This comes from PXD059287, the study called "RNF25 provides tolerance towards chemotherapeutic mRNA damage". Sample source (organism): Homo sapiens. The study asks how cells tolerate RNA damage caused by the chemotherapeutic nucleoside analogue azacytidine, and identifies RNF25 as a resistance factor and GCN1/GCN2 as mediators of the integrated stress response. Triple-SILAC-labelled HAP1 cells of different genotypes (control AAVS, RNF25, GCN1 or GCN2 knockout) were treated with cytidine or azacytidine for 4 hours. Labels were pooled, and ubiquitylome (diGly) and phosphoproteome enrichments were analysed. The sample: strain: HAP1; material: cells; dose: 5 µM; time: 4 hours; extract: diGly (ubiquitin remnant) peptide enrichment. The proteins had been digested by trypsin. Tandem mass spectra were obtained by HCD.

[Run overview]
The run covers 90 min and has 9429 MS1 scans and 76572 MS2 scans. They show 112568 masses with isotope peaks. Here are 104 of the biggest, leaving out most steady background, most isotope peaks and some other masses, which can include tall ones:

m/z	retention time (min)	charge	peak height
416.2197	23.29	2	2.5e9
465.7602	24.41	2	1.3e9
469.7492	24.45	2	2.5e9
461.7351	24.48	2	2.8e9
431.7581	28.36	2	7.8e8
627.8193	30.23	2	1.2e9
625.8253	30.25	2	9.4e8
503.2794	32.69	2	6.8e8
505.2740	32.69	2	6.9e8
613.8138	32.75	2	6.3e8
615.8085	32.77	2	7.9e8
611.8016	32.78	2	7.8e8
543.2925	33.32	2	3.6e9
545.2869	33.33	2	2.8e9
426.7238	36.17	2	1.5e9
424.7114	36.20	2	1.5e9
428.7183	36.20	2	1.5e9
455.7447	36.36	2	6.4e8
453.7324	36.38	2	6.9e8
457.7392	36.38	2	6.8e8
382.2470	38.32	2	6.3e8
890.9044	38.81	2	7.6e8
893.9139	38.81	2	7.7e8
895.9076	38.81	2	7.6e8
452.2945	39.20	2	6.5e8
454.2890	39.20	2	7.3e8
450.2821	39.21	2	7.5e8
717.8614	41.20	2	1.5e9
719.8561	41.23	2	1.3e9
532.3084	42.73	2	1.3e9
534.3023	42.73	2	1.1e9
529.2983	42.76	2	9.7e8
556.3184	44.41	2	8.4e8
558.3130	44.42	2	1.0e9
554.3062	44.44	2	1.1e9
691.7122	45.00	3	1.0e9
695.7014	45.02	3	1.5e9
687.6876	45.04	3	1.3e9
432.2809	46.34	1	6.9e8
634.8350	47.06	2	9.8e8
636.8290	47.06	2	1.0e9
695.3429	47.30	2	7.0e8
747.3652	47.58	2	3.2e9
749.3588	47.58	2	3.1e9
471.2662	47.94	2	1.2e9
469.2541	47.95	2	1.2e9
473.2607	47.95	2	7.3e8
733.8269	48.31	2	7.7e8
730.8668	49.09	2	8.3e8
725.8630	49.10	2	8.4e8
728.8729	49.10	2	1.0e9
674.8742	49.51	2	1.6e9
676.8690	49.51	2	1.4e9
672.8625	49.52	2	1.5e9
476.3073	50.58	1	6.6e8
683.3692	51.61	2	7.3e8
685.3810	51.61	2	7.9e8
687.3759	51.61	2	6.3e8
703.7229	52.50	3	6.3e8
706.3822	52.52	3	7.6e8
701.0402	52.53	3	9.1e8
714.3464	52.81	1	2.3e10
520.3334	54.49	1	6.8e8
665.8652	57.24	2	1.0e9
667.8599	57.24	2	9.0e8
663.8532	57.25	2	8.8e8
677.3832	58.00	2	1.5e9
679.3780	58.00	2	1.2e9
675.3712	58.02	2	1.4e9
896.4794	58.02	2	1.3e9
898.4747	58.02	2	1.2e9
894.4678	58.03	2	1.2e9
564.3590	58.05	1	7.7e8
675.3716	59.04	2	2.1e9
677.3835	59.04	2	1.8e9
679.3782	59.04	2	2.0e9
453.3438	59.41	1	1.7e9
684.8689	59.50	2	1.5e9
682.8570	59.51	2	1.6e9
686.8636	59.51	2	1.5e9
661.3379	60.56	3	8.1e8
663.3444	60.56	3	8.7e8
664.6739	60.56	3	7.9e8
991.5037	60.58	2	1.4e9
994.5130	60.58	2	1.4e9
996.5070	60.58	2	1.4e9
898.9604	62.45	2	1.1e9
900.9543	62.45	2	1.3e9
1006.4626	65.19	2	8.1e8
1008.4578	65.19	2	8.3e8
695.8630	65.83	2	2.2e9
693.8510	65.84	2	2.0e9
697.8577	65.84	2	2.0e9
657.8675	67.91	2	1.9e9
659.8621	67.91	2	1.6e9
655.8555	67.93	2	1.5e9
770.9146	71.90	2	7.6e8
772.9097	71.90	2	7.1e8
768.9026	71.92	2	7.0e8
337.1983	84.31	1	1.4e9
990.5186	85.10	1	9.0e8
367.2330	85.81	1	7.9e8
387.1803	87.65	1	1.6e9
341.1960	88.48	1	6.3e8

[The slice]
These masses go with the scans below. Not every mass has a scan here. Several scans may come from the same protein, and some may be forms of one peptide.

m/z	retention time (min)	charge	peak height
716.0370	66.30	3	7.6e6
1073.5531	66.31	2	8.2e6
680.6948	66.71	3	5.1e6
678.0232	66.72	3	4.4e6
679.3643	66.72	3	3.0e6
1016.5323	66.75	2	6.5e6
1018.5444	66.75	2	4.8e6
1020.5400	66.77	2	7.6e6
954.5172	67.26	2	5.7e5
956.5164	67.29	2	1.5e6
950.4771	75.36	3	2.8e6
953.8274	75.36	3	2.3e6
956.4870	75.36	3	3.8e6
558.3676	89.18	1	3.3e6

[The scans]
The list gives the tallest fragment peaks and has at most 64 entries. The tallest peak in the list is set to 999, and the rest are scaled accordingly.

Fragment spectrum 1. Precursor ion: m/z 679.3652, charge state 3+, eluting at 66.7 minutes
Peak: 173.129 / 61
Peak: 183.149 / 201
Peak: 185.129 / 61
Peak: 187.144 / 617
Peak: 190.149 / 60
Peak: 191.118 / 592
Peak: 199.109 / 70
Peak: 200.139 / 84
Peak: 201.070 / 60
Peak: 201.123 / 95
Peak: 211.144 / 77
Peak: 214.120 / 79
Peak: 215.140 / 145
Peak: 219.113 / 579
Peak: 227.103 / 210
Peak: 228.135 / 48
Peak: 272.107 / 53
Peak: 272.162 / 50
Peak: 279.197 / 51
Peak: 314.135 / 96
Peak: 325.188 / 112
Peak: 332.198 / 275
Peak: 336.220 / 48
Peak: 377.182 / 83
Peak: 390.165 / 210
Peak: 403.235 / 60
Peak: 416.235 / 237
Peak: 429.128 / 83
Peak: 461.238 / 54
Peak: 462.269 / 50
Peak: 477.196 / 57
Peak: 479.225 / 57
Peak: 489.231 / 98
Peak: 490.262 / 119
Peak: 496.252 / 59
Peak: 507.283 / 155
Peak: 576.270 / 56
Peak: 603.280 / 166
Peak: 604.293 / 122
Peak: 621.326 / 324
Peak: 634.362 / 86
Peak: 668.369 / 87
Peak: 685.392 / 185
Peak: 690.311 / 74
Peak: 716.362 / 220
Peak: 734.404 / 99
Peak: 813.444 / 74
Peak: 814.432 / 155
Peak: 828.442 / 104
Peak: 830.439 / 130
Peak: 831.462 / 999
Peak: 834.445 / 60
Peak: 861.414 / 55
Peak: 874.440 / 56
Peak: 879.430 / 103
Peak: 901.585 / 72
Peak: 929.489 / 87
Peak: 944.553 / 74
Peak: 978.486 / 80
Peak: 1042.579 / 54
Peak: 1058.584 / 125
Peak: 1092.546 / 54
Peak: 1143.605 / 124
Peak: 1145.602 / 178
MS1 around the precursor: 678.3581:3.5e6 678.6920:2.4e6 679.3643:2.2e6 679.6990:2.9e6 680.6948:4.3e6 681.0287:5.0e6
Interpretation: AFLASPEYVNLPINGNGK[Label:2H(4)]Q - 99%
From: Glutathione S-transferase P (GSTP1, P09211)
Peak annotations:
* 279.197 = y2
* 336.220 = y3
* 507.283 = y5
* 621.326 = y6
* 734.404 = y7
* 831.462 = y8
* 416.235 = y8++
* 944.553 = y9
* 1058.584 = y10
* 219.113 = b2
* 332.198 = b3
* 403.235 = b4
* 490.262 = b5
* 716.362 = b7
* 879.430 = b8
* 978.486 = b9
* 1092.546 = b10
* 604.293 = y6-NH3
* 814.432 = y8-NH3
* 861.414 = b8-H2O
* 191.118 = a2
* 462.269 = a5
* 183.149 = int LP-CO
* 185.129 = int LA
* 190.149 = int GK[Label:2H(4)]
* 199.109 = int PE-CO
* 200.139 = int NL-CO
* 211.144 = int LP
* 214.120 = int VN
* 227.103 = int PE
* 228.135 = int NL
* 272.162 = int LAS
* 314.135 = int SPE
* 325.188 = int NLP
* 377.182 = int YVN
* 390.165 = int PEY
* 477.196 = int SPEY
* 489.231 = int PEYV
* 496.252 = int PINGN
* 603.280 = int PEYVN

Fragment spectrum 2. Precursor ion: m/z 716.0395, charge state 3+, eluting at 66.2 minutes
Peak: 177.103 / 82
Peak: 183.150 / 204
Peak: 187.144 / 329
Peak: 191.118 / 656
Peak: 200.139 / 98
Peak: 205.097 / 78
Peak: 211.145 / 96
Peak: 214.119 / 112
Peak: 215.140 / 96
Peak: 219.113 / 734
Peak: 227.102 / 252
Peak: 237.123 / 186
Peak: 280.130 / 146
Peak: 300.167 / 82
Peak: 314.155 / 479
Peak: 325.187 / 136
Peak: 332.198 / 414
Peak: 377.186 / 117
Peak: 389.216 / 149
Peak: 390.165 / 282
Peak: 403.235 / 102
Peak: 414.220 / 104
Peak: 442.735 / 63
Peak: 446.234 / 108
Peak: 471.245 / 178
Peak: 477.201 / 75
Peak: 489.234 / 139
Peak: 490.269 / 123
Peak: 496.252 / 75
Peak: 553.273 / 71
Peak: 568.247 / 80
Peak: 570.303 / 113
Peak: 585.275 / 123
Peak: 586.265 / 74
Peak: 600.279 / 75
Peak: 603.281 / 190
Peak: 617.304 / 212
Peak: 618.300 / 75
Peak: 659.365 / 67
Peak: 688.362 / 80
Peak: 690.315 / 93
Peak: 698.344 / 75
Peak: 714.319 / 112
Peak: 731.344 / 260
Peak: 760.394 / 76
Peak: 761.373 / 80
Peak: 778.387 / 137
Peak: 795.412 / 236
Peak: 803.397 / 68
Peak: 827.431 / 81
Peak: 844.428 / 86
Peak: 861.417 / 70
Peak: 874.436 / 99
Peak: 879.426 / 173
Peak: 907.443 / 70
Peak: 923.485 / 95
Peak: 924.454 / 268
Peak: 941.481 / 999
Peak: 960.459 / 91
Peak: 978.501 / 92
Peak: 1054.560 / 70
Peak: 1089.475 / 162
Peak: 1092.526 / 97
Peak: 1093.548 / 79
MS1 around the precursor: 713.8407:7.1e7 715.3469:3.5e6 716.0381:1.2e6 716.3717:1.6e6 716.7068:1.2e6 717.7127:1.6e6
Relative to scan 1, this peptide measures about 110.02 Da heavier. Shared peaks include that scan's b2, b3, b4, b5, b8, b9 and b10. Moved by the same mass: scan 1's y2 to 389.216, y3 to 446.234, y5 to 617.304, y6 to 731.344, y7 to 844.428.
Interpretation: AFLASPEYVNLPINGNGK[GG]Q - 99%
From: Glutathione S-transferase P (GSTP1, P09211)
Peak annotations:
* 389.216 = y2
* 446.234 = y3
* 617.304 = y5
* 731.344 = y6
* 844.428 = y7
* 941.481 = y8
* 471.245 = y8++
* 1054.560 = y9
* 219.113 = b2
* 332.198 = b3
* 403.235 = b4
* 490.269 = b5
* 879.426 = b8
* 978.501 = b9
* 1092.526 = b10
* 600.279 = y5-NH3
* 714.319 = y6-NH3
* 924.454 = y8-NH3
* 698.344 = b7-H2O
* 861.417 = b8-H2O
* 191.118 = a2
* 183.150 = int LP-CO
* 211.145 = int LP
* 214.119 = int VN
* 227.102 = int PE
* 300.167 = int GK[GG]
* 325.187 = int NLP
* 390.165 = int PEY
* 477.201 = int SPEY
* 489.234 = int PEYV
* 496.252 = int PINGN
* 553.273 = int PINGNG
* 603.281 = int PEYVN

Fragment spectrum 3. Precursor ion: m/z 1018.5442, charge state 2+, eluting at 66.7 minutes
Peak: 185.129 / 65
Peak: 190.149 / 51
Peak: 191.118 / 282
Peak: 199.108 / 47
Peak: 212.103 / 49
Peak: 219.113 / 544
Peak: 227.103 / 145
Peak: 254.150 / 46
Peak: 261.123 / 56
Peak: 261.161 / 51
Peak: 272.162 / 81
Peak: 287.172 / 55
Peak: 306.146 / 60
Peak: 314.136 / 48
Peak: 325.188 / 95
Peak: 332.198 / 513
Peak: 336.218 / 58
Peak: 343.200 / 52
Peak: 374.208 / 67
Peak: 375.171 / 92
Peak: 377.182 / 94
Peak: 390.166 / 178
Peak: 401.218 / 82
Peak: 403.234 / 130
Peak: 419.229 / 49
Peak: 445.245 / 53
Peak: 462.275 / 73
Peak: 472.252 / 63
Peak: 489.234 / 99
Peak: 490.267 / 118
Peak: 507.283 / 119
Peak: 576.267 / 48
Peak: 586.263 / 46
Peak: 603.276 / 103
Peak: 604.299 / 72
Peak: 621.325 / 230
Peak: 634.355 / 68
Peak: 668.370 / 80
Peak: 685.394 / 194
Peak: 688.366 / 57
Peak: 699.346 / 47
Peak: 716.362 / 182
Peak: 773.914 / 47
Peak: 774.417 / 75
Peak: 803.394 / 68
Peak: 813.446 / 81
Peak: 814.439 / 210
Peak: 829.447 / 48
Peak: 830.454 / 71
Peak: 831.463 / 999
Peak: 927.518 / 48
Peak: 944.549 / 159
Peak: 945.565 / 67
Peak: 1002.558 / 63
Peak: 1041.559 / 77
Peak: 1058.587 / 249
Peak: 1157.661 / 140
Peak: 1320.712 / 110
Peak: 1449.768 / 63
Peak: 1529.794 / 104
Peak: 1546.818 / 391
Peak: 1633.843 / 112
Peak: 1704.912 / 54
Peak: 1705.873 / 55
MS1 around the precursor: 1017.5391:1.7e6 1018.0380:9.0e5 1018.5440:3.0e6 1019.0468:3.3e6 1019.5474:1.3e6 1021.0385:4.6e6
The same neutral mass as scan 1, in a different charge state and at about the same time. The peaks in common include that scan's b5, b7, y3, y5, y6, y8, y9 and y10.
Interpretation: AFLASPEYVNLPINGNGK[Label:2H(4)]Q - 99%
From: Glutathione S-transferase P (GSTP1, P09211)
Peak annotations:
* 336.218 = y3
* 507.283 = y5
* 621.325 = y6
* 831.463 = y8
* 944.549 = y9
* 1058.587 = y10
* 1157.661 = y11
* 1320.712 = y12
* 1449.768 = y13
* 1546.818 = y14
* 773.914 = y14++
* 1633.843 = y15
* 219.113 = b2
* 332.198 = b3
* 403.234 = b4
* 490.267 = b5
* 716.362 = b7
* 1529.794 = b14
* 604.299 = y6-NH3
* 814.439 = y8-NH3
* 927.518 = y9-NH3
* 1041.559 = y10-NH3
* 472.252 = b5-H2O
* 191.118 = a2
* 462.275 = a5
* 688.366 = a7
* 185.129 = int LA
* 190.149 = int GK[Label:2H(4)]
* 199.108 = int PE-CO
* 227.103 = int PE
* 254.150 = int LAS-H2O
* 261.161 = int FL
* 272.162 = int LAS
* 314.136 = int SPE
* 325.188 = int NLP
* 377.182 = int YVN
* 390.166 = int PEY
* 419.229 = int FLAS
* 489.234 = int PEYV
* 603.276 = int PEYVN
* 774.417 = y14++ isotope

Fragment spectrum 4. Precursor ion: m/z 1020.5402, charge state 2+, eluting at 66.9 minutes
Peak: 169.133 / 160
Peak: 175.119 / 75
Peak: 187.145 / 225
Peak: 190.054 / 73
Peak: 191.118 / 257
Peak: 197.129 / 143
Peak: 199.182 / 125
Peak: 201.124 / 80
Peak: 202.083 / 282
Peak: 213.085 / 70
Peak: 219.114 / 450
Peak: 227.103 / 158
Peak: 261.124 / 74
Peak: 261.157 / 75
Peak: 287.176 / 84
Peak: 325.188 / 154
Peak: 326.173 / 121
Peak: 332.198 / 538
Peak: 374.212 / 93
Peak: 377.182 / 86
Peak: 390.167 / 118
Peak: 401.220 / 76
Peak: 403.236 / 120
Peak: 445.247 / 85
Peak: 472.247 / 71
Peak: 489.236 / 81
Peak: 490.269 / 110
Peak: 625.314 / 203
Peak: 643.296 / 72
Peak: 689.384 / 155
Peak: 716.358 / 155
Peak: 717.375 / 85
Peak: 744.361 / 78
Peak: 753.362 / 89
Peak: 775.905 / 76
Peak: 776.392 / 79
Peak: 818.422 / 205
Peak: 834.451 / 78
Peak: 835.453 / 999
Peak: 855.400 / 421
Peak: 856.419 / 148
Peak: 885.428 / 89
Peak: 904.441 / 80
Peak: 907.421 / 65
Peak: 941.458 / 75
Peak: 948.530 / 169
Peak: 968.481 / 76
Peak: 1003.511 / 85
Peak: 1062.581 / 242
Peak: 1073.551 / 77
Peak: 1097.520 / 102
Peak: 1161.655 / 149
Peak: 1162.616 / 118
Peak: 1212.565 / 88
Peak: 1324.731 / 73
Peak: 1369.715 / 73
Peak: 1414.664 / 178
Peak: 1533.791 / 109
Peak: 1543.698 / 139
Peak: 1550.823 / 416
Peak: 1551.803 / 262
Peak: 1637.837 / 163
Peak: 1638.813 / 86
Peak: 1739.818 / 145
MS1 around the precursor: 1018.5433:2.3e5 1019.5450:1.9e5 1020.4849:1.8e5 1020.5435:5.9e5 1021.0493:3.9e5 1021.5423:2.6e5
Compared with scan 3, this peptide measures about 3.99 Da heavier. Shared peaks include scan 3's b2, b3, b4, b5 and b7. Shifted by that mass: that scan's y6 to 625.314, y8 to 835.453, y9 to 948.530, y10 to 1062.581, y11 to 1161.655.
Interpretation: AFLASPEYVNLPINGNGK[Label:13C(6)15N(2)]Q - 99%
From: Glutathione S-transferase P (GSTP1, P09211)
Peak annotations:
* 625.314 = y6
* 835.453 = y8
* 948.530 = y9
* 1062.581 = y10
* 1161.655 = y11
* 1324.731 = y12
* 1550.823 = y14
* 775.905 = y14++
* 1637.837 = y15
* 219.114 = b2
* 332.198 = b3
* 403.236 = b4
* 490.269 = b5
* 716.358 = b7
* 818.422 = y8-NH3
* 1533.791 = y14-NH3
* 472.247 = b5-H2O
* 191.118 = a2
* 227.103 = int PE
* 325.188 = int NLP
* 377.182 = int YVN
* 390.167 = int PEY
* 489.236 = int PEYV

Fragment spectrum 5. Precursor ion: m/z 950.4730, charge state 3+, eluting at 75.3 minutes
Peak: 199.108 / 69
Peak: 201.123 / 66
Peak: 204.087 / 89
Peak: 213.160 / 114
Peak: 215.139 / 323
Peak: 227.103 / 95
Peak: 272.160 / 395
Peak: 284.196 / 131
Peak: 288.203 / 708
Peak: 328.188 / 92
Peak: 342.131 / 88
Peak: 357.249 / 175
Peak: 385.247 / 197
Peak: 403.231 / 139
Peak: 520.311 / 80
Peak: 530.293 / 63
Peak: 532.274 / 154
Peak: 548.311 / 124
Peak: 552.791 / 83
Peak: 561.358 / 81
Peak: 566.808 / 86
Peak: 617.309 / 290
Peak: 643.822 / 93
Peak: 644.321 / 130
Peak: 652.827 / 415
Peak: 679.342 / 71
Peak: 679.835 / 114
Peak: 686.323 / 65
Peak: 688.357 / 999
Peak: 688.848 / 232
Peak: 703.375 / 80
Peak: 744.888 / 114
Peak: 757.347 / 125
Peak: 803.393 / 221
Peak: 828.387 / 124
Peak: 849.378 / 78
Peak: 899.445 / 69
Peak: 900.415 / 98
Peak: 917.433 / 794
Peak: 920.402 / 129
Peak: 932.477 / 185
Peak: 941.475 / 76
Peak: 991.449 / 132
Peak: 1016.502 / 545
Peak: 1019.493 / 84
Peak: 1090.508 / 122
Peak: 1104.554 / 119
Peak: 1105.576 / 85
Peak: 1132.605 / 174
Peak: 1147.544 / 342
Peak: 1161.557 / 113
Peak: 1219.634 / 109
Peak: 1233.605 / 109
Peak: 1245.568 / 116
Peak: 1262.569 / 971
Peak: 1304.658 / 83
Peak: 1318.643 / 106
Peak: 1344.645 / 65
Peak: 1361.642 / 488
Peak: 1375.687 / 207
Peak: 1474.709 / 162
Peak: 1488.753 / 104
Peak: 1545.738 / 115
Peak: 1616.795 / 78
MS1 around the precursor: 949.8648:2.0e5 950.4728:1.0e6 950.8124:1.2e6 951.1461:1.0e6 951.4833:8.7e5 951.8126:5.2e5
Interpretation: TLGLYGKDQQEAALVDMVNDGVEDLR - 99%
From: Glutathione S-transferase P (GSTP1, P09211)
Peak annotations:
* 288.203 = y2
* 403.231 = y3
* 532.274 = y4
* 688.357 = y6
* 803.393 = y7
* 917.433 = y8
* 1016.502 = y9
* 1147.544 = y10
* 1262.569 = y11
* 1361.642 = y12
* 1474.709 = y13
* 1616.795 = y15
* 215.139 = b2
* 272.160 = b3
* 385.247 = b4
* 548.311 = b5
* 552.791 = b10++
* 1233.605 = b11
* 617.309 = b11++
* 1304.658 = b12
* 652.827 = b12++
* 1375.687 = b13
* 744.888 = b14++
* 900.415 = y8-NH3
* 530.293 = b5-H2O
* 643.822 = b12-H2O++
* 644.321 = b12-NH3++
* 679.342 = b13-H2O++
* 679.835 = b13-NH3++
* 357.249 = a4
* 520.311 = a5
* 213.160 = int LV
* 284.196 = int LGL
* 328.188 = int LVD

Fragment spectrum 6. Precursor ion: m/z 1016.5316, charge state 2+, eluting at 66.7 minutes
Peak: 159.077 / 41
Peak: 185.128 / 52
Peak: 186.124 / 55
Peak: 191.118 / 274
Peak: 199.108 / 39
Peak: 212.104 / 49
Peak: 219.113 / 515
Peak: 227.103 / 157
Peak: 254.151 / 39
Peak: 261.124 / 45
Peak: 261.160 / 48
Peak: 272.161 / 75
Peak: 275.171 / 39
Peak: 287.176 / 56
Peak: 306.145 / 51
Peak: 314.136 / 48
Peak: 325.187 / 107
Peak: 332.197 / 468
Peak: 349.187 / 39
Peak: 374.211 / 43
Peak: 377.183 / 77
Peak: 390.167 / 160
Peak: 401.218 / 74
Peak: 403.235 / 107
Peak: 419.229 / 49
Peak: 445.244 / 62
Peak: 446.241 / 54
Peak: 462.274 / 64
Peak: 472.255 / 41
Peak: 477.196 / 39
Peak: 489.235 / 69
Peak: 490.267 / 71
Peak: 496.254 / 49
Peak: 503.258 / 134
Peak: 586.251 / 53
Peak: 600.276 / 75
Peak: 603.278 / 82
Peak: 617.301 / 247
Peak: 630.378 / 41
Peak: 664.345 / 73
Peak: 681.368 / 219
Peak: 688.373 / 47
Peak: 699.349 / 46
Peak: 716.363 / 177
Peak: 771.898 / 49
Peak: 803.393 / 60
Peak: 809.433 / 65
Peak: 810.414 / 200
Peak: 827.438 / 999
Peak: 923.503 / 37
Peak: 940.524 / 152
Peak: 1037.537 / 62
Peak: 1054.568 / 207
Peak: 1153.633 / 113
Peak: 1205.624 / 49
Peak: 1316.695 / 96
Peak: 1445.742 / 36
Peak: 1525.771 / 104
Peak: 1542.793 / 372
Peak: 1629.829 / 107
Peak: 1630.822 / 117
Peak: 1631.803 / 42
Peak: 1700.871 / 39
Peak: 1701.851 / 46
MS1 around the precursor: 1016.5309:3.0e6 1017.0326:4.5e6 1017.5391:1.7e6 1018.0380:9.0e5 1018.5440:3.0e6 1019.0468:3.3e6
Relative to scan 1, the neutral mass is about 4.03 Da lighter. The peaks in common include that scan's b2, b3, b4, b5 and b7. Shifted by that mass: that scan's y2 to 275.171, y5 to 503.258, y6 to 617.301, y8 to 827.438, y9 to 940.524.
Interpretation: AFLASPEYVNLPINGNGKQ - 99%
From: Glutathione S-transferase P (GSTP1, P09211)
Peak annotations:
* 275.171 = y2
* 446.241 = y4
* 503.258 = y5
* 617.301 = y6
* 827.438 = y8
* 940.524 = y9
* 1054.568 = y10
* 1153.633 = y11
* 1316.695 = y12
* 1445.742 = y13
* 1542.793 = y14
* 771.898 = y14++
* 1629.829 = y15
* 219.113 = b2
* 332.197 = b3
* 403.235 = b4
* 490.267 = b5
* 716.363 = b7
* 1205.624 = b11
* 1700.871 = b16
* 600.276 = y6-NH3
* 810.414 = y8-NH3
* 923.503 = y9-NH3
* 1037.537 = y10-NH3
* 1525.771 = y14-NH3
* 472.255 = b5-H2O
* 191.118 = a2
* 462.274 = a5
* 159.077 = int AS
* 185.128 = int LA
* 186.124 = int GK
* 199.108 = int PE-CO
* 227.103 = int PE
* 254.151 = int LAS-H2O
* 261.160 = int FL
* 272.161 = int LAS
* 314.136 = int SPE
* 325.187 = int NLP
* 377.183 = int YVN
* 390.167 = int PEY
* 419.229 = int FLAS
* 477.196 = int SPEY
* 489.235 = int PEYV
* 496.254 = int PINGN
* 603.278 = int PEYVN
* 1630.822 = y15 isotope

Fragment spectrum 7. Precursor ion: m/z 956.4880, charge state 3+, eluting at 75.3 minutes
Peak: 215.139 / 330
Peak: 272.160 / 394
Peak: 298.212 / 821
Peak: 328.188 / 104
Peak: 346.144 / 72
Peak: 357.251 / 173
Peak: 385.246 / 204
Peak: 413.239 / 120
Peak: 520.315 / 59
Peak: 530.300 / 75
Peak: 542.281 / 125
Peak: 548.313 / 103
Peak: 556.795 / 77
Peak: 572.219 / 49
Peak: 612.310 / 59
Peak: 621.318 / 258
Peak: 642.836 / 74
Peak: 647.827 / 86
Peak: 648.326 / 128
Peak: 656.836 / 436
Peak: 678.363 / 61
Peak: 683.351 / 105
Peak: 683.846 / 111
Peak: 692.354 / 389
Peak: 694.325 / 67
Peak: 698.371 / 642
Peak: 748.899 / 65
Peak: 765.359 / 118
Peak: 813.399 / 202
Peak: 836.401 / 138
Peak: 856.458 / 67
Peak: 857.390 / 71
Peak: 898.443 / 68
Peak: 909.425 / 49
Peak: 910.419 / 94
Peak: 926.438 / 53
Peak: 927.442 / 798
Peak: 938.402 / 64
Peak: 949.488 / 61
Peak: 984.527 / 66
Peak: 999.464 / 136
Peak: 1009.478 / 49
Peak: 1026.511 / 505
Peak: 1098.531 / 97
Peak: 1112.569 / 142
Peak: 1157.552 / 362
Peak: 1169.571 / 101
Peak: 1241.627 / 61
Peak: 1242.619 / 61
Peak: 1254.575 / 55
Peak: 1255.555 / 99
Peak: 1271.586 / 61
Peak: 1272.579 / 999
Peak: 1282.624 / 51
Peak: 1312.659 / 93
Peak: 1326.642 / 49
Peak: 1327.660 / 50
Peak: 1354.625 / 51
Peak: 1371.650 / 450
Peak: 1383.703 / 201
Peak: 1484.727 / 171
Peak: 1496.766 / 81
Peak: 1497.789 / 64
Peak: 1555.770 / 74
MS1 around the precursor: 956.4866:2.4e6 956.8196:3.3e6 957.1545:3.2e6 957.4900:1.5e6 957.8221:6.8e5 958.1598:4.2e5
Against scan 5, the neutral mass is about 18.05 Da heavier. Recurring here: that scan's b2, b3, b4 and b5.
Interpretation: TLGLYGK[Label:13C(6)15N(2)]DQQEAALVDMVNDGVEDLR[Label:13C(6)15N(4)] - 90%
From: Glutathione S-transferase P (GSTP1, P09211)
Peak annotations:
* 298.212 = y2
* 413.239 = y3
* 542.281 = y4
* 698.371 = y6
* 813.399 = y7
* 927.442 = y8
* 1026.511 = y9
* 1157.552 = y10
* 1272.579 = y11
* 1371.650 = y12
* 1484.727 = y13
* 1555.770 = y14
* 215.139 = b2
* 272.160 = b3
* 385.246 = b4
* 548.313 = b5
* 984.527 = b9
* 556.795 = b10++
* 1241.627 = b11
* 621.318 = b11++
* 1312.659 = b12
* 656.836 = b12++
* 1383.703 = b13
* 692.354 = b13++
* 748.899 = b14++
* 909.425 = y8-H2O
* 910.419 = y8-NH3
* 1009.478 = y9-NH3
* 1254.575 = y11-H2O
* 1255.555 = y11-NH3
* 1354.625 = y12-NH3
* 530.300 = b5-H2O
* 612.310 = b11-H2O++
* 647.827 = b12-H2O++
* 648.326 = b12-NH3++
* 683.351 = b13-H2O++
* 683.846 = b13-NH3++
* 357.251 = a4
* 520.315 = a5
* 328.188 = int LVD
* 346.144 = int VDM

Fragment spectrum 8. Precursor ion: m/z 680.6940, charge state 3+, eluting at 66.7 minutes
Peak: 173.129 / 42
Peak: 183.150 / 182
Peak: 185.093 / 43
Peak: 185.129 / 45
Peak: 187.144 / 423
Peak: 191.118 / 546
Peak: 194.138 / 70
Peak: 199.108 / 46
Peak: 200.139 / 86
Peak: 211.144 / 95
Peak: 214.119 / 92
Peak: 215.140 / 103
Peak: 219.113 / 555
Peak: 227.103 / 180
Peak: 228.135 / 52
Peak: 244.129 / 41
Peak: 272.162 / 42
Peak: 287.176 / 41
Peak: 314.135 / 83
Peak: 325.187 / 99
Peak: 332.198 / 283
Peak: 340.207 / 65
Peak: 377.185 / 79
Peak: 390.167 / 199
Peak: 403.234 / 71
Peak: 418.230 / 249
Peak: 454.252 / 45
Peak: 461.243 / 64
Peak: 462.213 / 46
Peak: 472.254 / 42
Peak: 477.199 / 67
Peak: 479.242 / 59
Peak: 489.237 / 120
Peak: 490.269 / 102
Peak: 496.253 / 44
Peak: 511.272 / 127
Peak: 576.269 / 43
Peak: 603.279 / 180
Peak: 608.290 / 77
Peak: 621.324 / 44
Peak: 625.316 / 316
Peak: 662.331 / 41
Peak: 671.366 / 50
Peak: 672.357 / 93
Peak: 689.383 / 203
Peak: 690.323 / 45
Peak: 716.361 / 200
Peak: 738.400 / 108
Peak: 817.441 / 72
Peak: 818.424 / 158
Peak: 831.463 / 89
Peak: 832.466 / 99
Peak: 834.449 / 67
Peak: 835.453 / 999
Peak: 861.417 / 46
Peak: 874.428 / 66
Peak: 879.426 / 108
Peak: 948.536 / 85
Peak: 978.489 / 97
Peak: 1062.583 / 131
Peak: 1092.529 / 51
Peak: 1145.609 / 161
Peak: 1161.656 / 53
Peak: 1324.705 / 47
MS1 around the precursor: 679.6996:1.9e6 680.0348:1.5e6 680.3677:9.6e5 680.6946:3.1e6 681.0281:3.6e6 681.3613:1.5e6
Same neutral mass as scan 4, in a different charge state and at about the same time. The peaks in common include scan 4's b5, b7, y6, y8, y9, y10, y11 and y12.
Interpretation: AFLASPEYVNLPINGNGK[Label:13C(6)15N(2)]Q - 99%
From: Glutathione S-transferase P (GSTP1, P09211)
Peak annotations:
* 340.207 = y3
* 454.252 = y4
* 511.272 = y5
* 625.316 = y6
* 738.400 = y7
* 835.453 = y8
* 418.230 = y8++
* 948.536 = y9
* 1062.583 = y10
* 1161.656 = y11
* 1324.705 = y12
* 219.113 = b2
* 332.198 = b3
* 403.234 = b4
* 490.269 = b5
* 716.361 = b7
* 879.426 = b8
* 978.489 = b9
* 1092.529 = b10
* 608.290 = y6-NH3
* 818.424 = y8-NH3
* 472.254 = b5-H2O
* 861.417 = b8-H2O
* 191.118 = a2
* 183.150 = int LP-CO
* 185.093 = int SP
* 185.129 = int LA
* 194.138 = int GK[Label:13C(6)15N(2)]
* 199.108 = int PE-CO
* 200.139 = int NL-CO
* 211.144 = int LP
* 214.119 = int VN
* 227.103 = int PE
* 228.135 = int NL
* 272.162 = int LAS
* 314.135 = int SPE
* 325.187 = int NLP
* 377.185 = int YVN
* 390.167 = int PEY
* 477.199 = int SPEY
* 489.237 = int PEYV
* 496.253 = int PINGN
* 603.279 = int PEYVN

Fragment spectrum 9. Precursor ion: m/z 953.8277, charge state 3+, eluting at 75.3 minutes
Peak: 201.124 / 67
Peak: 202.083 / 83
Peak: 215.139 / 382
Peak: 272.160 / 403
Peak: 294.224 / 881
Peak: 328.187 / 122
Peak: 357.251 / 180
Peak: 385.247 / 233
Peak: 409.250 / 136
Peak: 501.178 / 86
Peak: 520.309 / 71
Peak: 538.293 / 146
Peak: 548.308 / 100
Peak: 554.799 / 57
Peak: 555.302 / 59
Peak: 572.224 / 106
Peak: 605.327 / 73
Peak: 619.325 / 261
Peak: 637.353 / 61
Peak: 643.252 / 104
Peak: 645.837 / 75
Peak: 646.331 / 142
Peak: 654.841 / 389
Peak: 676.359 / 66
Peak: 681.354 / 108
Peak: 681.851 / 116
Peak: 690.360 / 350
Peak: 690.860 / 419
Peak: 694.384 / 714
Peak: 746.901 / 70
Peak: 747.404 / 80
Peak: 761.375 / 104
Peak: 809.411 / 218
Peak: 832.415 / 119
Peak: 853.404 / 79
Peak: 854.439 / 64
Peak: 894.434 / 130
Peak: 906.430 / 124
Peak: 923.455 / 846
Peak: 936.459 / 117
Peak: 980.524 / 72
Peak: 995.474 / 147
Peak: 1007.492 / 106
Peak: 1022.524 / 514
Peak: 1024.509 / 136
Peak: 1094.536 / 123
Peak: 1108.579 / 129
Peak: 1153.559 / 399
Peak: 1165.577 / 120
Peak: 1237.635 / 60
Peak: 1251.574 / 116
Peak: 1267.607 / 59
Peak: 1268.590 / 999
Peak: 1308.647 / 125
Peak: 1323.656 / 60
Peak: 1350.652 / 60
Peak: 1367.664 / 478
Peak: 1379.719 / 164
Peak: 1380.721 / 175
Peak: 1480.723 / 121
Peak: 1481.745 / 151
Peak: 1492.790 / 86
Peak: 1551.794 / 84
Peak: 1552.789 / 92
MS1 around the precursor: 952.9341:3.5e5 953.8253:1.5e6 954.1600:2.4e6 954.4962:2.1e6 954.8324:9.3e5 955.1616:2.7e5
Relative to scan 5, this peptide measures about 10.06 Da heavier. The peaks in common include scan 5's b2, b3, b4 and b5.
Interpretation: TLGLYGK[Label:2H(4)]DQQEAALVDMVNDGVEDLR[Label:13C(6)] - 90%
From: Glutathione S-transferase P (GSTP1, P09211)
Peak annotations:
* 294.224 = y2
* 409.250 = y3
* 538.293 = y4
* 637.353 = y5
* 694.384 = y6
* 809.411 = y7
* 923.455 = y8
* 1022.524 = y9
* 1153.559 = y10
* 1268.590 = y11
* 1367.664 = y12
* 1480.723 = y13
* 1551.794 = y14
* 215.139 = b2
* 272.160 = b3
* 385.247 = b4
* 548.308 = b5
* 605.327 = b6
* 980.524 = b9
* 1108.579 = b10
* 554.799 = b10++
* 1237.635 = b11
* 619.325 = b11++
* 654.841 = b12++
* 1379.719 = b13
* 690.360 = b13++
* 1492.790 = b14
* 746.901 = b14++
* 906.430 = y8-NH3
* 1251.574 = y11-NH3
* 995.474 = y18-H2O++
* 645.837 = b12-H2O++
* 646.331 = b12-NH3++
* 681.354 = b13-H2O++
* 681.851 = b13-NH3++
* 357.251 = a4
* 328.187 = int LVD
* 555.302 = b10++ isotope
* 690.860 = b13++ isotope
* 747.404 = b14++ isotope
* 1380.721 = b13 isotope
* 1552.789 = y14 isotope

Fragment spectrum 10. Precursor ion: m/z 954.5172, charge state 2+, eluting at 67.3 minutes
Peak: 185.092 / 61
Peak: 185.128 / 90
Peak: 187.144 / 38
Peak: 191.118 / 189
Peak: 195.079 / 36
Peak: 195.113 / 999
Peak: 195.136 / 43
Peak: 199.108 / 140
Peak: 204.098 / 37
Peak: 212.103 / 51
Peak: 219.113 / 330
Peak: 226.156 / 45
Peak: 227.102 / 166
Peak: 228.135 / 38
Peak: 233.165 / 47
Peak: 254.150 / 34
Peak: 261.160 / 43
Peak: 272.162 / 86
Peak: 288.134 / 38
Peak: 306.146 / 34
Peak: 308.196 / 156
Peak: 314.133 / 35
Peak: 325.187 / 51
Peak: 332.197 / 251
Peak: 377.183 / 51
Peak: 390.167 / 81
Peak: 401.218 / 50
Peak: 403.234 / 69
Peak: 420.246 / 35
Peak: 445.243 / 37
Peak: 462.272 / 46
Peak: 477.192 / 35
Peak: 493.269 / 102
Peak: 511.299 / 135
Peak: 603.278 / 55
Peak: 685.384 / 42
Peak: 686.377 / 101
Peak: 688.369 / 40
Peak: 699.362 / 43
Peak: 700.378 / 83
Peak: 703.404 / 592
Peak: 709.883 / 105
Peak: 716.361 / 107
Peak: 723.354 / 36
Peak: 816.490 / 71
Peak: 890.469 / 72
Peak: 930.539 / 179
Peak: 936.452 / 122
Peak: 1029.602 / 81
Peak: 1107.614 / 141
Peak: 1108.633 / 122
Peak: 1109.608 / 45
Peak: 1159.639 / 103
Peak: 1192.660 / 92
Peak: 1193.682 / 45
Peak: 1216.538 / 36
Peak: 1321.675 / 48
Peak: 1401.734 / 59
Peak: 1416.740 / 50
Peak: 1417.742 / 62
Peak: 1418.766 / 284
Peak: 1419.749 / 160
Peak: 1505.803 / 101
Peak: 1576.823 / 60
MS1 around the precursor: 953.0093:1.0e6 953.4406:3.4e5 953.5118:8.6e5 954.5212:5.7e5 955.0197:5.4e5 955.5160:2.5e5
Against scan 1, this peptide measures about 128.05 Da lighter. The peaks in common include scan 1's b2, b3, b4 and b7. Moved by the same mass: scan 1's y6 to 493.269 (y5 here), y8 to 703.404 (y7 here), y9 to 816.490 (y8 here), y10 to 930.539 (y9 here).
Interpretation: AFLASPEYVNLPINGNGK[Label:2H(4)] - 99%
From: Glutathione S-transferase P (GSTP1, P09211)
Peak annotations:
* 493.269 = y5
* 703.404 = y7
* 816.490 = y8
* 930.539 = y9
* 1029.602 = y10
* 1192.660 = y11
* 1418.766 = y13
* 709.883 = y13++
* 1505.803 = y14
* 1576.823 = y15
* 219.113 = b2
* 332.197 = b3
* 403.234 = b4
* 716.361 = b7
* 686.377 = y7-NH3
* 1401.734 = y13-NH3
* 191.118 = a2
* 688.369 = a7
* 185.092 = int SP
* 185.128 = int LA
* 199.108 = int PE-CO
* 227.102 = int PE
* 228.135 = int NL
* 233.165 = int FL-CO
* 254.150 = int LAS-H2O
* 261.160 = int FL
* 272.162 = int LAS
* 314.133 = int SPE
* 325.187 = int NLP
* 377.183 = int YVN
* 390.167 = int PEY
* 603.278 = int PEYVN

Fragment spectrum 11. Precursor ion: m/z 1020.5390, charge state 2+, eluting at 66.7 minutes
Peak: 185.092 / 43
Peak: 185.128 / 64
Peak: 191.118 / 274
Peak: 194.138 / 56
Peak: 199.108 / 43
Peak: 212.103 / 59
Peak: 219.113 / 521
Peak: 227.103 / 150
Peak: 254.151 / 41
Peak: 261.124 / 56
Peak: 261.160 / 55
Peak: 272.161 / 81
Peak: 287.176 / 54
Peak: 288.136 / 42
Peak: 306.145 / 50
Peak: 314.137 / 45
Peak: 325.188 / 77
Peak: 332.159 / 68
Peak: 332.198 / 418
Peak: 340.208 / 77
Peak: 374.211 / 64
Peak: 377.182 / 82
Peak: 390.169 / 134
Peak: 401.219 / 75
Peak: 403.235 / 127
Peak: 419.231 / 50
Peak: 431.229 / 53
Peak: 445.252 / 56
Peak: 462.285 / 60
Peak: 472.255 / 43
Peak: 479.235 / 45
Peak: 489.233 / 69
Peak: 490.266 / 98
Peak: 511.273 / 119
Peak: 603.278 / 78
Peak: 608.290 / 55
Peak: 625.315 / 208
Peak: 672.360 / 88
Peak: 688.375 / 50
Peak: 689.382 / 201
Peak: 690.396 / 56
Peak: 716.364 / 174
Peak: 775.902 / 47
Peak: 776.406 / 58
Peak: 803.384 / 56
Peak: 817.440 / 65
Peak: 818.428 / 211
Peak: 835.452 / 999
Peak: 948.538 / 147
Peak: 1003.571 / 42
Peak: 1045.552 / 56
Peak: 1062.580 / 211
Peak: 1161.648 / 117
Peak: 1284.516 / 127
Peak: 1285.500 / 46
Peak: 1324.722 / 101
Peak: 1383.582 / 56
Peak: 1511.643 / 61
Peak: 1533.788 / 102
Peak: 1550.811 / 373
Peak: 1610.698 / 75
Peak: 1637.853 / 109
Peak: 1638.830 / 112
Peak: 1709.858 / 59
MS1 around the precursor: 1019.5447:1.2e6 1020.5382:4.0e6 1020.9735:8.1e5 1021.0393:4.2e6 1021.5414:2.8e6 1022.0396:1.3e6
Same precursor as scan 4 and at about the same time. The peaks in common include that scan's y8, y9, y10, y11, y12, y14, y14++ and y15.
Interpretation: AFLASPEYVNLPINGNGK[Label:13C(6)15N(2)]Q - 99%
From: Glutathione S-transferase P (GSTP1, P09211)
Peak annotations:
* 340.208 = y3
* 511.273 = y5
* 625.315 = y6
* 835.452 = y8
* 948.538 = y9
* 1062.580 = y10
* 1161.648 = y11
* 1324.722 = y12
* 1550.811 = y14
* 775.902 = y14++
* 1637.853 = y15
* 219.113 = b2
* 332.198 = b3
* 403.235 = b4
* 490.266 = b5
* 716.364 = b7
* 608.290 = y6-NH3
* 818.428 = y8-NH3
* 1045.552 = y10-NH3
* 1533.788 = y14-NH3
* 472.255 = b5-H2O
* 191.118 = a2
* 185.092 = int SP
* 185.128 = int LA
* 194.138 = int GK[Label:13C(6)15N(2)]
* 199.108 = int PE-CO
* 227.103 = int PE
* 254.151 = int LAS-H2O
* 261.160 = int FL
* 272.161 = int LAS
* 314.137 = int SPE
* 325.188 = int NLP
* 377.182 = int YVN
* 390.169 = int PEY
* 419.231 = int FLAS
* 489.233 = int PEYV
* 603.278 = int PEYVN
* 776.406 = y14++ isotope

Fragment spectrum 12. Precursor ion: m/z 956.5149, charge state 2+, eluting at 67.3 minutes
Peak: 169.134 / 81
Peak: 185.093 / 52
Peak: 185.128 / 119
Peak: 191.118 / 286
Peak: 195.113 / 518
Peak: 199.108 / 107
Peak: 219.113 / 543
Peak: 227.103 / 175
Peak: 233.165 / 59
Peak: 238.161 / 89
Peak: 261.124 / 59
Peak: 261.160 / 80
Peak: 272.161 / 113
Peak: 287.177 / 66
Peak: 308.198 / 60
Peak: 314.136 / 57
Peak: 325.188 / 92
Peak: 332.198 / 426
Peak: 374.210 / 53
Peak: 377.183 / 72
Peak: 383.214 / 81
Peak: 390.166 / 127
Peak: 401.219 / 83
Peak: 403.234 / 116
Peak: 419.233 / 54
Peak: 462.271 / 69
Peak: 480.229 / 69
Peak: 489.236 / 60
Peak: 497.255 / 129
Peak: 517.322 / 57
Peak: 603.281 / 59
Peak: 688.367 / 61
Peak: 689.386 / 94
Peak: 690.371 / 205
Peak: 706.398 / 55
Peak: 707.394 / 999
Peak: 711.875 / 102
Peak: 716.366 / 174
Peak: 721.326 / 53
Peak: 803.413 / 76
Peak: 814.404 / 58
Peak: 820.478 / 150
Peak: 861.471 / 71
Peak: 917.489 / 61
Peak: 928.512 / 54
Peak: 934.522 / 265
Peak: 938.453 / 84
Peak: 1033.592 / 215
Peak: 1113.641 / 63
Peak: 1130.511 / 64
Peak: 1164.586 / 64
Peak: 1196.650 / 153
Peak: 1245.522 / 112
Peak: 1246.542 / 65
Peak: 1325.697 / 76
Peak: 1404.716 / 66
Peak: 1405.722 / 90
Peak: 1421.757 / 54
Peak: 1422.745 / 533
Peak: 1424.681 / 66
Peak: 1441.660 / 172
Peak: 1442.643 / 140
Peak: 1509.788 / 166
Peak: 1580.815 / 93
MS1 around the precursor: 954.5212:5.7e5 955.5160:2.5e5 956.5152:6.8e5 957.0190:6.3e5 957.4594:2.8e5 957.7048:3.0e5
Relative to scan 8, the neutral mass is about 128.04 Da lighter. Recurring here: scan 8's b2, b3, b4 and b7. Moved by the same mass: that scan's y8 to 707.394 (y7 here), y9 to 820.478 (y8 here), y10 to 934.522 (y9 here), y11 to 1033.592 (y10 here), y12 to 1196.650 (y11 here).
Interpretation: AFLASPEYVNLPINGNGK[Label:13C(6)15N(2)] - 90%
From: Glutathione S-transferase P (GSTP1, P09211)
Peak annotations:
* 383.214 = y4
* 497.255 = y5
* 707.394 = y7
* 820.478 = y8
* 934.522 = y9
* 1033.592 = y10
* 1196.650 = y11
* 1325.697 = y12
* 1422.745 = y13
* 711.875 = y13++
* 1509.788 = y14
* 1580.815 = y15
* 219.113 = b2
* 332.198 = b3
* 403.234 = b4
* 716.366 = b7
* 480.229 = y5-NH3
* 690.371 = y7-NH3
* 917.489 = y9-NH3
* 1405.722 = y13-NH3
* 191.118 = a2
* 688.367 = a7
* 185.093 = int SP
* 185.128 = int LA
* 199.108 = int PE-CO
* 227.103 = int PE
* 233.165 = int FL-CO
* 261.160 = int FL
* 272.161 = int LAS
* 314.136 = int SPE
* 325.188 = int NLP
* 377.183 = int YVN
* 390.166 = int PEY
* 419.233 = int FLAS
* 489.236 = int PEYV
* 603.281 = int PEYVN

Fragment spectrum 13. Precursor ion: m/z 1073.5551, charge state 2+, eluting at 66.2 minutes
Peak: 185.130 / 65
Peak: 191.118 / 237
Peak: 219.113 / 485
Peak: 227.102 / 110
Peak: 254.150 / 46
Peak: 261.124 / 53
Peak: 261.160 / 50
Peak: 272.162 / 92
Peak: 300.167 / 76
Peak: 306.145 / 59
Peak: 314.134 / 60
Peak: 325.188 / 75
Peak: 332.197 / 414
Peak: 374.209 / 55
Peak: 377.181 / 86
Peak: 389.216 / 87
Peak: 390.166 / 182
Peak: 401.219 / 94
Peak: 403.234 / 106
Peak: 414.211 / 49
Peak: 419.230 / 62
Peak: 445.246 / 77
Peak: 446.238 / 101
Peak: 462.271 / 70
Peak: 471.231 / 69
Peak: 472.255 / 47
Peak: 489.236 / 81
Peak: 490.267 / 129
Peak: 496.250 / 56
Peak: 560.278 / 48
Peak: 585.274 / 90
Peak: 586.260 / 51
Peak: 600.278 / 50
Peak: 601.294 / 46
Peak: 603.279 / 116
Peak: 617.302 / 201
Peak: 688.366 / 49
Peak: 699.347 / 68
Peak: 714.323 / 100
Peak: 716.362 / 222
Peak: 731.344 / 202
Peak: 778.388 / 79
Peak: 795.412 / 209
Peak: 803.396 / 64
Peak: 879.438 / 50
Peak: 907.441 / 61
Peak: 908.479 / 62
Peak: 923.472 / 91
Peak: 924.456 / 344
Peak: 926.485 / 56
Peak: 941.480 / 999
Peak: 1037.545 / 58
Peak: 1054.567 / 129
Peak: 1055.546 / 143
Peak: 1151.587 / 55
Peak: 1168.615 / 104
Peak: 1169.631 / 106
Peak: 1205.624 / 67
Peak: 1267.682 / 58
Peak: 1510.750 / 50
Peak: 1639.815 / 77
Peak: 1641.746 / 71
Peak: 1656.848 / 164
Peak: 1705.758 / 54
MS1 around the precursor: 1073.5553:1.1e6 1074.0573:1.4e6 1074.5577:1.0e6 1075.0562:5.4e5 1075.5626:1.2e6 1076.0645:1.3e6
Same neutral mass as scan 2, at another charge and at about the same time. Recurring here: scan 2's b4, b5, y2, y3, y5, y6, y8 and y9.
Interpretation: AFLASPEYVNLPINGNGK[GG]Q - 99%
From: Glutathione S-transferase P (GSTP1, P09211)
Peak annotations:
* 389.216 = y2
* 446.238 = y3
* 560.278 = y4
* 617.302 = y5
* 731.344 = y6
* 941.480 = y8
* 1054.567 = y9
* 1168.615 = y10
* 1267.682 = y11
* 1656.848 = y14
* 219.113 = b2
* 332.197 = b3
* 403.234 = b4
* 490.267 = b5
* 716.362 = b7
* 1205.624 = b11
* 600.278 = y5-NH3
* 714.323 = y6-NH3
* 924.456 = y8-NH3
* 1037.545 = y9-NH3
* 1151.587 = y10-NH3
* 1639.815 = y14-NH3
* 472.255 = b5-H2O
* 191.118 = a2
* 462.271 = a5
* 688.366 = a7
* 185.130 = int LA
* 227.102 = int PE
* 254.150 = int LAS-H2O
* 261.160 = int FL
* 272.162 = int LAS
* 300.167 = int GK[GG]
* 314.134 = int SPE
* 325.188 = int NLP
* 377.181 = int YVN
* 390.166 = int PEY
* 414.211 = int NGK[GG]
* 419.230 = int FLAS
* 471.231 = int GNGK[GG]
* 489.236 = int PEYV
* 496.250 = int PINGN
* 603.279 = int PEYVN

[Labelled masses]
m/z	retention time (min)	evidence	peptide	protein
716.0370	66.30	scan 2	AFLASPEYVNLPINGNGK[GG]Q	GSTP1
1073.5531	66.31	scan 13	AFLASPEYVNLPINGNGK[GG]Q	GSTP1
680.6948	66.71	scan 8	AFLASPEYVNLPINGNGK[Label:13C(6)15N(2)]Q	GSTP1
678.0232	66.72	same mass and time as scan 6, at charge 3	AFLASPEYVNLPINGNGKQ	GSTP1
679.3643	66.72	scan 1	AFLASPEYVNLPINGNGK[Label:2H(4)]Q	GSTP1
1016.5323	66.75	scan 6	AFLASPEYVNLPINGNGKQ	GSTP1
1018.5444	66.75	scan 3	AFLASPEYVNLPINGNGK[Label:2H(4)]Q	GSTP1
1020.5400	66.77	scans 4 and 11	AFLASPEYVNLPINGNGK[Label:13C(6)15N(2)]Q	GSTP1
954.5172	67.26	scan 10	AFLASPEYVNLPINGNGK[Label:2H(4)]	GSTP1
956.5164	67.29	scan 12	AFLASPEYVNLPINGNGK[Label:13C(6)15N(2)]	GSTP1
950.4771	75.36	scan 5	TLGLYGKDQQEAALVDMVNDGVEDLR	GSTP1
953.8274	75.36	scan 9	TLGLYGK[Label:2H(4)]DQQEAALVDMVNDGVEDLR[Label:13C(6)]	GSTP1
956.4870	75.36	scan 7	TLGLYGK[Label:13C(6)15N(2)]DQQEAALVDMVNDGVEDLR[Label:13C(6)15N(4)]	GSTP1
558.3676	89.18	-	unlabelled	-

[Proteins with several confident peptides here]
- Scans 1, 2, 3, 4, 5, 6, 7, 8, 9, 10, 11, 12 and 13: 3 peptides of Glutathione S-transferase P (GSTP1, P09211). These scans cover residues 76-101 and 192-210 of its 210 residues.